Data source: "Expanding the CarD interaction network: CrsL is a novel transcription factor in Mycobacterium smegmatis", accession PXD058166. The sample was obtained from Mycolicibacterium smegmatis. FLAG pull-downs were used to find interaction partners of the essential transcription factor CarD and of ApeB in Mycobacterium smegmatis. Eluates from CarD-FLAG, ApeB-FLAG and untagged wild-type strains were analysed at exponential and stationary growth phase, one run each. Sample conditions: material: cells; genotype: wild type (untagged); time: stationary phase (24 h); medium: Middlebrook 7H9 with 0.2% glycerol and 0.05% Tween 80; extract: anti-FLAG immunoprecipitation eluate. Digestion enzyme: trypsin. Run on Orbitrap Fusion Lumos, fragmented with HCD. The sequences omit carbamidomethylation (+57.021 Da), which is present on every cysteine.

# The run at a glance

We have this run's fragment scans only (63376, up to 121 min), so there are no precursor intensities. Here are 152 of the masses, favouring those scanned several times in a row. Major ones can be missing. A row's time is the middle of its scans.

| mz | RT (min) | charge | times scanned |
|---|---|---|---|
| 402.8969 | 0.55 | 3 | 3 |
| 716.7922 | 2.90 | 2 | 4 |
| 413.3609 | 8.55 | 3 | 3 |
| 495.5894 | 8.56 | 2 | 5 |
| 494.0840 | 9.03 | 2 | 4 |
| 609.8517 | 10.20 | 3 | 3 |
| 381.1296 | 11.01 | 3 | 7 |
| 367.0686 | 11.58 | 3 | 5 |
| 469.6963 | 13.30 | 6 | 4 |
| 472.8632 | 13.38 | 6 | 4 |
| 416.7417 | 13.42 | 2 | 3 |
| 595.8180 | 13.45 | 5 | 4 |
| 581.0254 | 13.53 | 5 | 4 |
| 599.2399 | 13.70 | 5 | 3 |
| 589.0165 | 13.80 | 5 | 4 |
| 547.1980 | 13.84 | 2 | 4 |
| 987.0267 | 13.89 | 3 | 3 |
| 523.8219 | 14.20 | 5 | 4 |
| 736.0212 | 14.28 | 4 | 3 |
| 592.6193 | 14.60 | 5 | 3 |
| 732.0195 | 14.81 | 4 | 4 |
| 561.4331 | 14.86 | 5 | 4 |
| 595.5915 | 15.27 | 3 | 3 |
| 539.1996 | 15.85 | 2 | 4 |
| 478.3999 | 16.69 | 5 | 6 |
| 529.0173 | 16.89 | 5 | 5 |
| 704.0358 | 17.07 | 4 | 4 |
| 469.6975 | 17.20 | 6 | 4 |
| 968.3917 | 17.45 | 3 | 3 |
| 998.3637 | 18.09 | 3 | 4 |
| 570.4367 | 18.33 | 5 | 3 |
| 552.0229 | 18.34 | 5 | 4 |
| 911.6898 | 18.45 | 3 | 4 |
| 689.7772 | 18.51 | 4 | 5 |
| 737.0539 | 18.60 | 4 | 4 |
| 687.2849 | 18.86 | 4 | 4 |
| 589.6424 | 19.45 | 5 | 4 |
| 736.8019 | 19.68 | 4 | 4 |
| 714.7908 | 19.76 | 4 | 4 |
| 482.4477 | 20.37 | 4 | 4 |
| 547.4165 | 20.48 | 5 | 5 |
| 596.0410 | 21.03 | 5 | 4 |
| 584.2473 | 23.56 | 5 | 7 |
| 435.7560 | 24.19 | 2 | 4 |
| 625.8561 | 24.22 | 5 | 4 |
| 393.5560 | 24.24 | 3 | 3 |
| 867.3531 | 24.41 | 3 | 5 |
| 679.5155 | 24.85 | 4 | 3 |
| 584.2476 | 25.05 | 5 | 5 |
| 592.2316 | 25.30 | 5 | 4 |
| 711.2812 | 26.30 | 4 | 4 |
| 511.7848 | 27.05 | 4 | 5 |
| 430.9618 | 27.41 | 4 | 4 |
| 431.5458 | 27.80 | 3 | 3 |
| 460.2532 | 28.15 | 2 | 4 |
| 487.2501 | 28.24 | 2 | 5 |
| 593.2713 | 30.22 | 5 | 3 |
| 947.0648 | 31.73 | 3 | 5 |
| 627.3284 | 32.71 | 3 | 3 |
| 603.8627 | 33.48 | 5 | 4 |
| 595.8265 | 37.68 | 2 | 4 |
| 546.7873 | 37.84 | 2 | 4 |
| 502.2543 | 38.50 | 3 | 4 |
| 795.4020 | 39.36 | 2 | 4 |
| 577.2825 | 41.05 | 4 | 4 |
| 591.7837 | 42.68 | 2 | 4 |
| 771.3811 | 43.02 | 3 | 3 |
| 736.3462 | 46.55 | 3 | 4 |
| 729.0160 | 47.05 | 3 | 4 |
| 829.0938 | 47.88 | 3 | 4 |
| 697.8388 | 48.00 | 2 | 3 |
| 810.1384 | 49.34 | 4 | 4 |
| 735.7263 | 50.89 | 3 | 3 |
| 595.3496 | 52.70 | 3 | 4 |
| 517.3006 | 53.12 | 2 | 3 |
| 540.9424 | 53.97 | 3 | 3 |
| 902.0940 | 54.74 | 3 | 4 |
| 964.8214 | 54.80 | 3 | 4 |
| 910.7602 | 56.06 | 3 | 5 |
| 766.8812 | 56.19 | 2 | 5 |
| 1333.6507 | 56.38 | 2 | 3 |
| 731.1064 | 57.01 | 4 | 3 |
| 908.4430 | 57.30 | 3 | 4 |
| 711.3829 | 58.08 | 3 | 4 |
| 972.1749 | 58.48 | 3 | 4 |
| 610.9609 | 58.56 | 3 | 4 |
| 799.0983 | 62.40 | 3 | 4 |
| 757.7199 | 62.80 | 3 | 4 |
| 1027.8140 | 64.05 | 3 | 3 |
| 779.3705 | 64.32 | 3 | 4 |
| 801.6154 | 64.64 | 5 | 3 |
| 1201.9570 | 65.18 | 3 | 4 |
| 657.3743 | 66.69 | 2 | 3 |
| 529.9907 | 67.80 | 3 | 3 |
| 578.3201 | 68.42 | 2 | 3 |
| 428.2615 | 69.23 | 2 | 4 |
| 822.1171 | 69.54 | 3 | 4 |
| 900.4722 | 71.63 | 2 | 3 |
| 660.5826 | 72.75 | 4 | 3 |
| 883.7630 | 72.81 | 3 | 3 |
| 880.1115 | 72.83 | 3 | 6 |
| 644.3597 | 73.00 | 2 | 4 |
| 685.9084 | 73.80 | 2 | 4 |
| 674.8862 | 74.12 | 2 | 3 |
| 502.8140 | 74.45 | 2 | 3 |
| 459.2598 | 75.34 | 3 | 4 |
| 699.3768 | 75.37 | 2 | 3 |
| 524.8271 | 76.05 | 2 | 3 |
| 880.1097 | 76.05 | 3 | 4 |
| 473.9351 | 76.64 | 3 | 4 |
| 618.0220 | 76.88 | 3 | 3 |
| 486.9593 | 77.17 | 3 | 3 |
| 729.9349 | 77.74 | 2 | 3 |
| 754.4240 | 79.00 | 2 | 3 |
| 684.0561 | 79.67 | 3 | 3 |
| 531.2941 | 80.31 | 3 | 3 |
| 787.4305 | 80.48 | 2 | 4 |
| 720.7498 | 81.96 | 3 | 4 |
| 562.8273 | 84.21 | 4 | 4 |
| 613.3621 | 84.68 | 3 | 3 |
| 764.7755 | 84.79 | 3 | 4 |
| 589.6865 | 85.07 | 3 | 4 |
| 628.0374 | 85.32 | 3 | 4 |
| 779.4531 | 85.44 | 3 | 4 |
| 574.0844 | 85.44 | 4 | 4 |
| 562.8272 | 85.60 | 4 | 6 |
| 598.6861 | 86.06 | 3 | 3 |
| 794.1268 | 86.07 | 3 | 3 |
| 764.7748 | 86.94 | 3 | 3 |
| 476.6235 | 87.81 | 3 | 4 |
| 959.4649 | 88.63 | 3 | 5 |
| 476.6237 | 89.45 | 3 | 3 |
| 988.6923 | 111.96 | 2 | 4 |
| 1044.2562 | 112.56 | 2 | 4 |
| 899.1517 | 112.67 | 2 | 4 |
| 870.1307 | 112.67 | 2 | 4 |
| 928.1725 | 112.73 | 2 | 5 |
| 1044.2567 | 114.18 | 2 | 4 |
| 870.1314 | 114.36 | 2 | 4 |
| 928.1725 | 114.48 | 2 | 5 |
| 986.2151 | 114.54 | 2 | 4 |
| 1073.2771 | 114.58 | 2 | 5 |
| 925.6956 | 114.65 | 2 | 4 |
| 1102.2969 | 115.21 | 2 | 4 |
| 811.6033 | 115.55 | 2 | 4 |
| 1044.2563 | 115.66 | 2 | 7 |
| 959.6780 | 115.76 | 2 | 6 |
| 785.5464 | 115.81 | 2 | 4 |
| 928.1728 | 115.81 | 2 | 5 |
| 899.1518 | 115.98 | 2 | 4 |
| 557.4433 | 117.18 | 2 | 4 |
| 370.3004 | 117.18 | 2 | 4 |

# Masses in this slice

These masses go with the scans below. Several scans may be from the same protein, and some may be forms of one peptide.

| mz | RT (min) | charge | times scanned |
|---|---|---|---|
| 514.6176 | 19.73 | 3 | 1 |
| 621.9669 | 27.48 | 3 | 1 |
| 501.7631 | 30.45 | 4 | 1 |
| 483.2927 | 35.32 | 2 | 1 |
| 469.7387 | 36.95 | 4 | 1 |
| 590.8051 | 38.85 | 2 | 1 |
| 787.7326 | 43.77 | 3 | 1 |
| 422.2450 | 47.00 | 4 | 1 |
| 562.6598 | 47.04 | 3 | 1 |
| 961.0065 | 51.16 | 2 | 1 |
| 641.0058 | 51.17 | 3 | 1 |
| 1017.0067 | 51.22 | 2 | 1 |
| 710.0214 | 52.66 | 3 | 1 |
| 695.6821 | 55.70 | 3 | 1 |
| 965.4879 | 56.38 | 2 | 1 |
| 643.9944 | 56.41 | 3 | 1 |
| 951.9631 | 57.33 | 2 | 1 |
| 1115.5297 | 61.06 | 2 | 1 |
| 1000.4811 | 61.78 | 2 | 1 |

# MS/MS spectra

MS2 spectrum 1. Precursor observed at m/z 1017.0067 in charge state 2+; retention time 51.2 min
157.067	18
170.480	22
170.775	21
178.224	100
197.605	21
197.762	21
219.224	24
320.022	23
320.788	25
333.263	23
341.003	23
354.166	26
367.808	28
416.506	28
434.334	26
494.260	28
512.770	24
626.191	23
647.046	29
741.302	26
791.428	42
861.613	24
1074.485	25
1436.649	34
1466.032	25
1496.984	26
Peak labels: 494.260 -> y4, 791.428 -> y7 +PTV, 1436.649 -> y14, 354.166 -> b3-NH3
Proposed sequence: QIELIGEDGASEPTVFAEK
Confidence: tentative
From: Extracellular ligand-binding receptor (MSMEI_2907, I7G843), if the peptide is right

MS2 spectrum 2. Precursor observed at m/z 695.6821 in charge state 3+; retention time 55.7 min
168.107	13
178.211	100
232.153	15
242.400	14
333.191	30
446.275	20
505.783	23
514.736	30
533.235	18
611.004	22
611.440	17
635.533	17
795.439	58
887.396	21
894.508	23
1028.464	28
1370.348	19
Peak labels: 333.191 -> y2 +WK, 446.275 -> y3 +L, 795.439 -> y6 +SVY, 894.508 -> y7 +V, 1028.464 -> b10, 514.736 -> b10++
Proposed sequence: KPTSDPMEAAYVSVYLWK
Confidence: good
From: Extracellular ligand-binding receptor (MSMEI_2907, I7G843)

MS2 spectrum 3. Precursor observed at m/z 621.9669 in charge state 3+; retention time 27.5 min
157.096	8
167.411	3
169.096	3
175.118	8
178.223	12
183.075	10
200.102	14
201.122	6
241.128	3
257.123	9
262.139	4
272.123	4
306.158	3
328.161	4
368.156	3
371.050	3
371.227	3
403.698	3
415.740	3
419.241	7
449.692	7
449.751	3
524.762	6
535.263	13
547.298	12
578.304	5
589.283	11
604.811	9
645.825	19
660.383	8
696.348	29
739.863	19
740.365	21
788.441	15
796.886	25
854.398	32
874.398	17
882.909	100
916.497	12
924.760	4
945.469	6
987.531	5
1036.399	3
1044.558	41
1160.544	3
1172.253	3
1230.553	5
Peak labels: 175.118 -> y1 +R, 535.263 -> y4 +QMT, 403.698 -> y6++ +RD, 524.762 -> y8++ +LE, 589.283 -> y9++ +E, 645.825 -> y10++ +L, 696.348 -> y11++ +T, 739.863 -> y12++ +S, 796.886 -> y13++ +N, 854.398 -> y14++ +D, 882.909 -> y15++ +G, 157.096 -> b2 +VG, 272.123 -> b3 +D, 874.398 -> y15-NH3++, 368.156 -> b4-H2O, 740.365 -> y12++ isotope
Proposed sequence: VGDNSTLELERDQMTR
Confidence: firm
From: Trehalose import ATP-binding protein SugC (MSMEI_5420, I7GEG9)
Probable second peptide in the scan: AQGAQQIQLMR (2+, m/z 622.33): 200.102 -> b2, 257.123 -> b3, 306.158 -> y2, 328.161 -> b4, 419.241 -> y3, 547.298 -> y4, 660.383 -> y5, 788.441 -> y6, 916.497 -> y7, 987.531 -> y8, 1044.558 -> y9

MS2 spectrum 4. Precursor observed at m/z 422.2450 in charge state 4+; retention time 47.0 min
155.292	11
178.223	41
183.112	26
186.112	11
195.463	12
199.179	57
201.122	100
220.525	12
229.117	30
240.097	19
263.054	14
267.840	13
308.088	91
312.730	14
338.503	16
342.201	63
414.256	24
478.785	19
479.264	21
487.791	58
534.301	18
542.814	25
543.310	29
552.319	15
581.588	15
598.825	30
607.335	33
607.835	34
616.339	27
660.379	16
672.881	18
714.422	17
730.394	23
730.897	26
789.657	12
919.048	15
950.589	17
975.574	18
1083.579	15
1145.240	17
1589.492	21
Peak labels: 714.422 -> y6, 414.256 -> y7++ +L, 487.791 -> y8++ +F, 616.339 -> y10++ +EQ, 672.881 -> y11++ +L, 730.394 -> y12++ +D, 342.201 -> b3 +LLD, 201.122 -> y2-NH3, 478.785 -> y8-H2O++, 542.814 -> y9-H2O++, 543.310 -> y9-NH3++, 607.335 -> y10-H2O++, 199.179 -> a2, 229.117 -> internal LD, 607.835 -> y10-H2O++ isotope, 730.897 -> y12++ isotope
Proposed sequence: LLDLEQFLDRKPAK
Confidence: good
From: Trehalose import ATP-binding protein SugC (MSMEI_5420, I7GEG9)

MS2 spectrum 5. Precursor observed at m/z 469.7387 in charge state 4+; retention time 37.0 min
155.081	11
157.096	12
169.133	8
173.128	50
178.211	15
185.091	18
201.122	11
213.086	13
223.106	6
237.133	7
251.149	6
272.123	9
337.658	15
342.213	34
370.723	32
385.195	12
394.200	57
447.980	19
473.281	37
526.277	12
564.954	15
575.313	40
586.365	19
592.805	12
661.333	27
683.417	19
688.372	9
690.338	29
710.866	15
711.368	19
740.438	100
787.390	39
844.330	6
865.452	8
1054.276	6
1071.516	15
Peak labels: 575.313 -> y5, 690.338 -> y6 +D, 787.390 -> y7 +P, 394.200 -> y7++, 1071.516 -> y9 +FH, 592.805 -> y10++ +L, 661.333 -> y11++ +H, 710.866 -> y12++ +V, 526.277 -> y14+++ +GV, 447.980 -> y16++++ +PD, 185.091 -> b2 +SP, 385.195 -> y7-H2O++, 157.096 -> a2, 272.123 -> a3, 711.368 -> y12++ isotope
Proposed sequence: SPDGVVHLFHPDTGERI
Confidence: firm
From: Trehalose import ATP-binding protein SugC (MSMEI_5420, I7GEG9)

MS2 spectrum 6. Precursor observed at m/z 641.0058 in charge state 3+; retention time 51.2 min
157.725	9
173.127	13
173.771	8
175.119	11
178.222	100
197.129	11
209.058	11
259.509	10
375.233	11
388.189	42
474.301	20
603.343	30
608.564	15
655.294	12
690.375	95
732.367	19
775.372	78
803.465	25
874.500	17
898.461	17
Peak labels: 175.119 -> y1 +R, 375.233 -> y3 +TV, 474.301 -> y4 +V, 603.343 -> y5 +E, 690.375 -> y6 +S, 803.465 -> y7 +I, 874.500 -> y8 +A, 898.461 -> b10-H2O
Proposed sequence: VGSLNSLSGTMAISEVTVR
Confidence: good
From: Extracellular ligand-binding receptor (MSMEI_2907, I7G843)

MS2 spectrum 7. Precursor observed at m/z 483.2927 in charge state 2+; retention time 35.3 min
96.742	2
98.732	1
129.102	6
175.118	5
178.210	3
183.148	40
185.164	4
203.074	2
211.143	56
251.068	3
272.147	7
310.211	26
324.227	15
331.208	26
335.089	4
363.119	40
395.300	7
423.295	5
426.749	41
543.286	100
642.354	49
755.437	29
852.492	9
Peak labels: 175.118 -> y1 +R, 331.208 -> y3 +GV, 543.286 -> y5 +PD, 272.147 -> y5++, 642.354 -> y6 +V, 755.437 -> y7 +I, 852.492 -> y8 +P, 426.749 -> y8++, 211.143 -> b2 +LP, 324.227 -> b3 +I, 423.295 -> b4 +V, 183.148 -> a2, 395.300 -> a4, 310.211 -> internal PIV
Proposed sequence: LPIVPDGVR
Confidence: firm
From: Trehalose import ATP-binding protein SugC (MSMEI_5420, I7GEG9)

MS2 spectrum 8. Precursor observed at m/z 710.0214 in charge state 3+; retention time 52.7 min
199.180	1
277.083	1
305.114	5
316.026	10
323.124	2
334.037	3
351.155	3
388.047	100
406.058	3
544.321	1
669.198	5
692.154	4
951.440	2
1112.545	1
Peak labels: 1112.545 -> y10, 951.440 -> y18++, 199.180 -> a2
Proposed sequence: LISSDCVAAVFGGWTSSSRK
Confidence: tentative
From: Extracellular ligand-binding receptor (MSMEI_2907, I7G843), if the peptide is right

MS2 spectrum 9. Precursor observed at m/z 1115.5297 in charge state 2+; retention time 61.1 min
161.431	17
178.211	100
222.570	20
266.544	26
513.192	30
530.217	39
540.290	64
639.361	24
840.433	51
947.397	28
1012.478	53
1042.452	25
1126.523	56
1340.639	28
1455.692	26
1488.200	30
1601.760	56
Peak labels: 540.290 -> y4, 639.361 -> y5 +V, 840.433 -> y7 +SN, 1012.478 -> y9 +GD, 1126.523 -> y10 +N, 1340.639 -> y12 +TL, 1601.760 -> y14 +FN, 530.217 -> b6, 513.192 -> b6-NH3
Proposed sequence: SANADAVFNTLNGDSNVAFFR
Confidence: good
From: Extracellular ligand-binding receptor (MSMEI_2907, I7G843)

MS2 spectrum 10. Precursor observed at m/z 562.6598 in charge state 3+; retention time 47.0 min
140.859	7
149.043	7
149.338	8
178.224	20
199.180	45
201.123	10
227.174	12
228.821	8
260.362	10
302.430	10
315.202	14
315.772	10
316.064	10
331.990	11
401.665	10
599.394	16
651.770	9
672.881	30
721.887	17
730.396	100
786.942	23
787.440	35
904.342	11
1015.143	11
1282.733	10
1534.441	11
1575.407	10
Peak labels: 315.202 -> y3 +PAK, 599.394 -> y5 +RK, 672.881 -> y11++, 730.396 -> y12++ +D, 786.942 -> y13++ +L, 227.174 -> b2 +LL, 201.123 -> y2-NH3, 721.887 -> y12-NH3++, 199.180 -> a2, 787.440 -> y13++ isotope
Proposed sequence: LLDLEQFLDRKPAK
Confidence: good
From: Trehalose import ATP-binding protein SugC (MSMEI_5420, I7GEG9)

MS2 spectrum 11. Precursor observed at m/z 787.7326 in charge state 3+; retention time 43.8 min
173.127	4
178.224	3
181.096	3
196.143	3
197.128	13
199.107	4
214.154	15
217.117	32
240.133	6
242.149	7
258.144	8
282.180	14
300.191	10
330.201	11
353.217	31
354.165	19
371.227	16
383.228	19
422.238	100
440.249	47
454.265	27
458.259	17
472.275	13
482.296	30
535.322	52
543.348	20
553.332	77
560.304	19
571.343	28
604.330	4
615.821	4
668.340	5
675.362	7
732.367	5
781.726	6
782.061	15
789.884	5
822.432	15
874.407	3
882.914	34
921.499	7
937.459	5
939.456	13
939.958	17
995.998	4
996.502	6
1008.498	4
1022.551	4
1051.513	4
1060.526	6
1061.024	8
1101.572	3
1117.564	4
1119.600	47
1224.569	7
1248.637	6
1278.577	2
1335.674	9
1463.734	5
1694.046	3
Peak labels: 604.330 -> y5, 675.362 -> y6 +A, 822.432 -> y7 +F, 921.499 -> y8 +V, 1022.551 -> y9 +T, 1119.600 -> y10 +P, 560.304 -> y10++, 1248.637 -> y11 +E, 1335.674 -> y12 +S, 668.340 -> y12++, 1463.734 -> y14 +GA, 732.367 -> y14++, 789.884 -> y15++ +D, 882.914 -> y17++ +GE, 939.456 -> y18++ +I, 995.998 -> y19++ +L, 1060.526 -> y20++ +E, 242.149 -> b2 +QI, 258.144 -> y2-H2O, 458.259 -> y4-NH3, 615.821 -> y11-H2O++, 874.407 -> y17-NH3++, 1051.513 -> y20-H2O++, 354.165 -> b3-NH3, 937.459 -> b9-H2O, 1008.498 -> b10-H2O, 1224.569 -> b12-H2O, 214.154 -> a2, 781.726 -> parent-H2O+++, 782.061 -> parent-NH3+++, 939.958 -> y18++ isotope, 996.502 -> y19++ isotope, 1061.024 -> y20++ isotope
Proposed sequence: QIELIGEDGASEPTVFAEKAEK
Confidence: firm
From: Extracellular ligand-binding receptor (MSMEI_2907, I7G843)

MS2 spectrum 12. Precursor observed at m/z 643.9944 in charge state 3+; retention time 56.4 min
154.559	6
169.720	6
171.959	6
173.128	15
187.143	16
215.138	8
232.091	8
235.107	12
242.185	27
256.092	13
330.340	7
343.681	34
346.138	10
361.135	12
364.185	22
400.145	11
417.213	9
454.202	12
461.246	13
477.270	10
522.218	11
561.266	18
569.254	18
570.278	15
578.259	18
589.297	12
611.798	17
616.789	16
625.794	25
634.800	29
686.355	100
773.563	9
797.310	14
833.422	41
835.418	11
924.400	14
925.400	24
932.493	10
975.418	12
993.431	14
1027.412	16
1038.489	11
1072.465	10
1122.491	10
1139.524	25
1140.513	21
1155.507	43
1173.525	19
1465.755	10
Peak labels: 461.246 -> y4, 589.297 -> y5 +Q, 686.355 -> y6 +P, 343.681 -> y6++, 833.422 -> y7 +F, 417.213 -> y7++, 932.493 -> y8 +V, 364.185 -> b3 +SLY, 477.270 -> b4 +L, 835.418 -> b8, 173.128 -> a2
Proposed sequence: SLYLVGSDYVFPQTANR
Confidence: firm
From: Extracellular ligand-binding receptor (MSMEI_2907, I7G843)

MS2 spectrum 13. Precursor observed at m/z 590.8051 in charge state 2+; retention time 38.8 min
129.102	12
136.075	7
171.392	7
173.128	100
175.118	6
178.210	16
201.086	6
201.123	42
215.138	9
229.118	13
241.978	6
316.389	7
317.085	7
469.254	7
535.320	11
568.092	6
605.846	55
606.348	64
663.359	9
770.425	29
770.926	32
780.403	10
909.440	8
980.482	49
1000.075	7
Peak labels: 535.320 -> y5, 780.403 -> y7 +NM, 909.440 -> y8 +E, 980.482 -> y9 +A, 201.123 -> b2 +TV, 129.102 -> y1-H2O, 173.128 -> a2, 201.086 -> internal AE
Proposed sequence: TVAENMGFALK
Confidence: good
From: Trehalose import ATP-binding protein SugC (MSMEI_5420, I7GEG9)

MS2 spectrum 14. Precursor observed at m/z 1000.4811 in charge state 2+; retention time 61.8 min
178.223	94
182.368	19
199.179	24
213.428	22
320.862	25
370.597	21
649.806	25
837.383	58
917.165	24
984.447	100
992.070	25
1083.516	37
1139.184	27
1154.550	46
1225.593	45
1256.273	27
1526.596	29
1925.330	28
Peak labels: 837.383 -> y8, 984.447 -> y9 +F, 1083.516 -> y10 +V, 1154.550 -> y11 +A, 1225.593 -> y12 +A, 199.179 -> a2
Proposed sequence: LISSDCVAAVFGGWTSSSR
Confidence: good
From: Extracellular ligand-binding receptor (MSMEI_2907, I7G843)

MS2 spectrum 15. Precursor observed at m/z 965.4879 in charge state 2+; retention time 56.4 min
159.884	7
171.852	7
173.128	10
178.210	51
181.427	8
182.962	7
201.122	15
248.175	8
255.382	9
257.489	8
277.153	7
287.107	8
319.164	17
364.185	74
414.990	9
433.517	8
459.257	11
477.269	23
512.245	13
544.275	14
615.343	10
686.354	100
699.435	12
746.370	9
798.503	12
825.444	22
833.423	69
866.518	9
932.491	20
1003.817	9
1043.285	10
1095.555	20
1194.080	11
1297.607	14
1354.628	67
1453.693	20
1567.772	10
The same neutral mass as scan 12, in a different charge state and at about the same time. Recurring here: that scan's b3, b4, y6, y7 and y8.
Peak labels: 686.354 -> y6, 833.423 -> y7 +F, 932.491 -> y8 +V, 1095.555 -> y9 +Y, 1297.607 -> y11 +SD, 1354.628 -> y12 +G, 1453.693 -> y13 +V, 201.122 -> b2 +SL, 364.185 -> b3 +Y, 477.269 -> b4 +L, 459.257 -> b4-H2O, 615.343 -> b6-H2O, 173.128 -> a2, 277.153 -> internal LY, 512.245 -> internal PQTAN
Proposed sequence: SLYLVGSDYVFPQTANR
Confidence: firm
From: Extracellular ligand-binding receptor (MSMEI_2907, I7G843)

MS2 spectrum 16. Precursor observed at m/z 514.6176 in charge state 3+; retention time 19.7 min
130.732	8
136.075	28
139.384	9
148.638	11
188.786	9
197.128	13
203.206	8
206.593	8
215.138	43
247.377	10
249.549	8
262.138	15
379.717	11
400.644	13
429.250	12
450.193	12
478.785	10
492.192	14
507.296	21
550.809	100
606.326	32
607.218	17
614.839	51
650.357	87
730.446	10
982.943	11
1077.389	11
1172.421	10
Peak labels: 379.717 -> y7++, 429.250 -> y8++ +V, 478.785 -> y9++ +V, 507.296 -> y10++ +G, 550.809 -> y11++ +S, 614.839 -> y12++ +Q, 650.357 -> y13++ +A, 606.326 -> y12-NH3++, 215.138 -> a2
Proposed sequence: EIAQSGVVSVSRGPR
Confidence: firm
From: Acetolactate synthase small subunit (ilvH, A0QUX7)

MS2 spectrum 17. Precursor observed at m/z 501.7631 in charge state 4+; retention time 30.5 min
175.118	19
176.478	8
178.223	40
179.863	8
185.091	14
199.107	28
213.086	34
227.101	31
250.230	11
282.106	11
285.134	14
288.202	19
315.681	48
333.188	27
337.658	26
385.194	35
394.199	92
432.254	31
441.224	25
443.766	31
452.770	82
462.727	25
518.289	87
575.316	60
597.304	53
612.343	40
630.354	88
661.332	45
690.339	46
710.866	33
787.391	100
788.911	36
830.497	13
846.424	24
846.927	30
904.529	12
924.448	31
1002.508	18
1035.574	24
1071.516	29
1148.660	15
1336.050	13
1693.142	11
Relative to scan 5, the neutral mass is about 128.10 Da heavier. Shared peaks include scan 5's y5, y6, y7, y7++, y9, y11++ and y12++.
Peak labels: 288.202 -> y2 +RI, 575.316 -> y5 +TGE, 690.339 -> y6 +D, 787.391 -> y7 +P, 394.199 -> y7++, 924.448 -> y8 +H, 462.727 -> y8++, 1071.516 -> y9 +F, 661.332 -> y11++ +HL, 441.224 -> y11+++, 710.866 -> y12++ +V, 788.911 -> y14++ +GV, 846.424 -> y15++ +D, 385.194 -> y7-H2O++, 199.107 -> b2-NH3, 1002.508 -> parent++, 185.091 -> internal SP, 213.086 -> internal PD, 285.134 -> internal FH, 846.927 -> y15++ isotope
Proposed sequence: KSPDGVVHLFHPDTGERI
Confidence: firm
From: Trehalose import ATP-binding protein SugC (MSMEI_5420, I7GEG9)
Probable second peptide in the scan: VVRHPTTLMLPEPTVASR (4+, m/z 501.78): 175.118 -> y1, 333.188 -> y3, 432.254 -> y4, 630.354 -> y6, 904.529 -> b8, 1035.574 -> b9, 1148.660 -> b10

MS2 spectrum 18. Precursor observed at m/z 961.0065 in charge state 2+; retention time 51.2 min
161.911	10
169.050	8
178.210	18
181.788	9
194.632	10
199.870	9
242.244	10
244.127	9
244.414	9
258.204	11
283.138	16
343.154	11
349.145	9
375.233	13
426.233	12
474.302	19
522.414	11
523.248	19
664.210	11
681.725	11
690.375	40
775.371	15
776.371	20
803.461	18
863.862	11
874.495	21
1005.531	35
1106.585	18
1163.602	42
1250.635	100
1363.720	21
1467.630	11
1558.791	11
Same neutral mass as scan 6, in a different charge state and at about the same time. The peaks in common include scan 6's y3, y4, y6, y7 and y8.
Peak labels: 375.233 -> y3 +TVR, 474.302 -> y4 +V, 690.375 -> y6 +SE, 803.461 -> y7 +I, 874.495 -> y8 +A, 1005.531 -> y9 +M, 1106.585 -> y10 +T, 1163.602 -> y11 +G, 1250.635 -> y12 +S, 1363.720 -> y13 +L, 244.127 -> b3 +VGS
Proposed sequence: VGSLNSLSGTMAISEVTVR
Confidence: firm
From: Extracellular ligand-binding receptor (MSMEI_2907, I7G843)

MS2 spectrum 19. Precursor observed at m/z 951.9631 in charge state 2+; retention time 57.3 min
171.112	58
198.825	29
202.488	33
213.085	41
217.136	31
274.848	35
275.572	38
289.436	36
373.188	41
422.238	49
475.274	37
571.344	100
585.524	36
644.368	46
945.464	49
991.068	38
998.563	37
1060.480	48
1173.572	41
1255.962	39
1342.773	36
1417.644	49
Peak labels: 644.368 -> y6, 945.464 -> y9 +EGD, 1060.480 -> y10 +D, 1173.572 -> y11 +I, 1417.644 -> y13 +ED, 373.188 -> b4, 217.136 -> a2
Proposed sequence: MLAGLEDIDEGDIEIGGR
Confidence: good
From: Trehalose import ATP-binding protein SugC (MSMEI_5420, I7GEG9)

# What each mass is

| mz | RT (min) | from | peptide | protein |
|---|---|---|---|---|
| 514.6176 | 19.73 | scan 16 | EIAQSGVVSVSRGPR | ilvH |
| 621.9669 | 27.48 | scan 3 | VGDNSTLELERDQMTR | Trehalose import ATP-binding protein SugC (I7GEG9) |
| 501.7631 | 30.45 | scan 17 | KSPDGVVHLFHPDTGERI | Trehalose import ATP-binding protein SugC (I7GEG9) |
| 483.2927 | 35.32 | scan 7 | LPIVPDGVR | Trehalose import ATP-binding protein SugC (I7GEG9) |
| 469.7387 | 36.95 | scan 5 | SPDGVVHLFHPDTGERI | Trehalose import ATP-binding protein SugC (I7GEG9) |
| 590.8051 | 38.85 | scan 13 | TVAENMGFALK | Trehalose import ATP-binding protein SugC (I7GEG9) |
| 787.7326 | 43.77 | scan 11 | QIELIGEDGASEPTVFAEKAEK | Extracellular ligand-binding receptor (I7G843) |
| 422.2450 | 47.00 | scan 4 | LLDLEQFLDRKPAK | Trehalose import ATP-binding protein SugC (I7GEG9) |
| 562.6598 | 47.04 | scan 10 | LLDLEQFLDRKPAK | Trehalose import ATP-binding protein SugC (I7GEG9) |
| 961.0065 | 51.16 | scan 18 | VGSLNSLSGTMAISEVTVR | Extracellular ligand-binding receptor (I7G843) |
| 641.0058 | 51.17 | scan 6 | VGSLNSLSGTMAISEVTVR | Extracellular ligand-binding receptor (I7G843) |
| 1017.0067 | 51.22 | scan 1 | QIELIGEDGASEPTVFAEK (uncertain) | Extracellular ligand-binding receptor (I7G843), if the peptide is right |
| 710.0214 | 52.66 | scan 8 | LISSDCVAAVFGGWTSSSRK (uncertain) | Extracellular ligand-binding receptor (I7G843), if the peptide is right |
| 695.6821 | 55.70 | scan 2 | KPTSDPMEAAYVSVYLWK | Extracellular ligand-binding receptor (I7G843) |
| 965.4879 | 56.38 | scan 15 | SLYLVGSDYVFPQTANR | Extracellular ligand-binding receptor (I7G843) |
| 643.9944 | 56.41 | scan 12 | SLYLVGSDYVFPQTANR | Extracellular ligand-binding receptor (I7G843) |
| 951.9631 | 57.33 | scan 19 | MLAGLEDIDEGDIEIGGR | Trehalose import ATP-binding protein SugC (I7GEG9) |
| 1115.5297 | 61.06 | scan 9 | SANADAVFNTLNGDSNVAFFR | Extracellular ligand-binding receptor (I7G843) |
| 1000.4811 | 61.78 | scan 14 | LISSDCVAAVFGGWTSSSR | Extracellular ligand-binding receptor (I7G843) |

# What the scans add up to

- Scans 2, 6, 9, 11, 12, 14, 15 and 18: 6 peptides of Extracellular ligand-binding receptor (MSMEI_2907, I7G843). These scans cover residues 55-73, 93-133, 187-203, 238-258 and 324-341 of its 422 residues. Scans 1 and 8 may belong here too.
- Scans 3, 4, 5, 7, 10, 13, 17 and 19: 7 peptides of Trehalose import ATP-binding protein SugC (MSMEI_5420, I7GEG9). These scans cover residues 50-67, 93-103, 122-135, 246-270 and 344-361 of its 361 residues.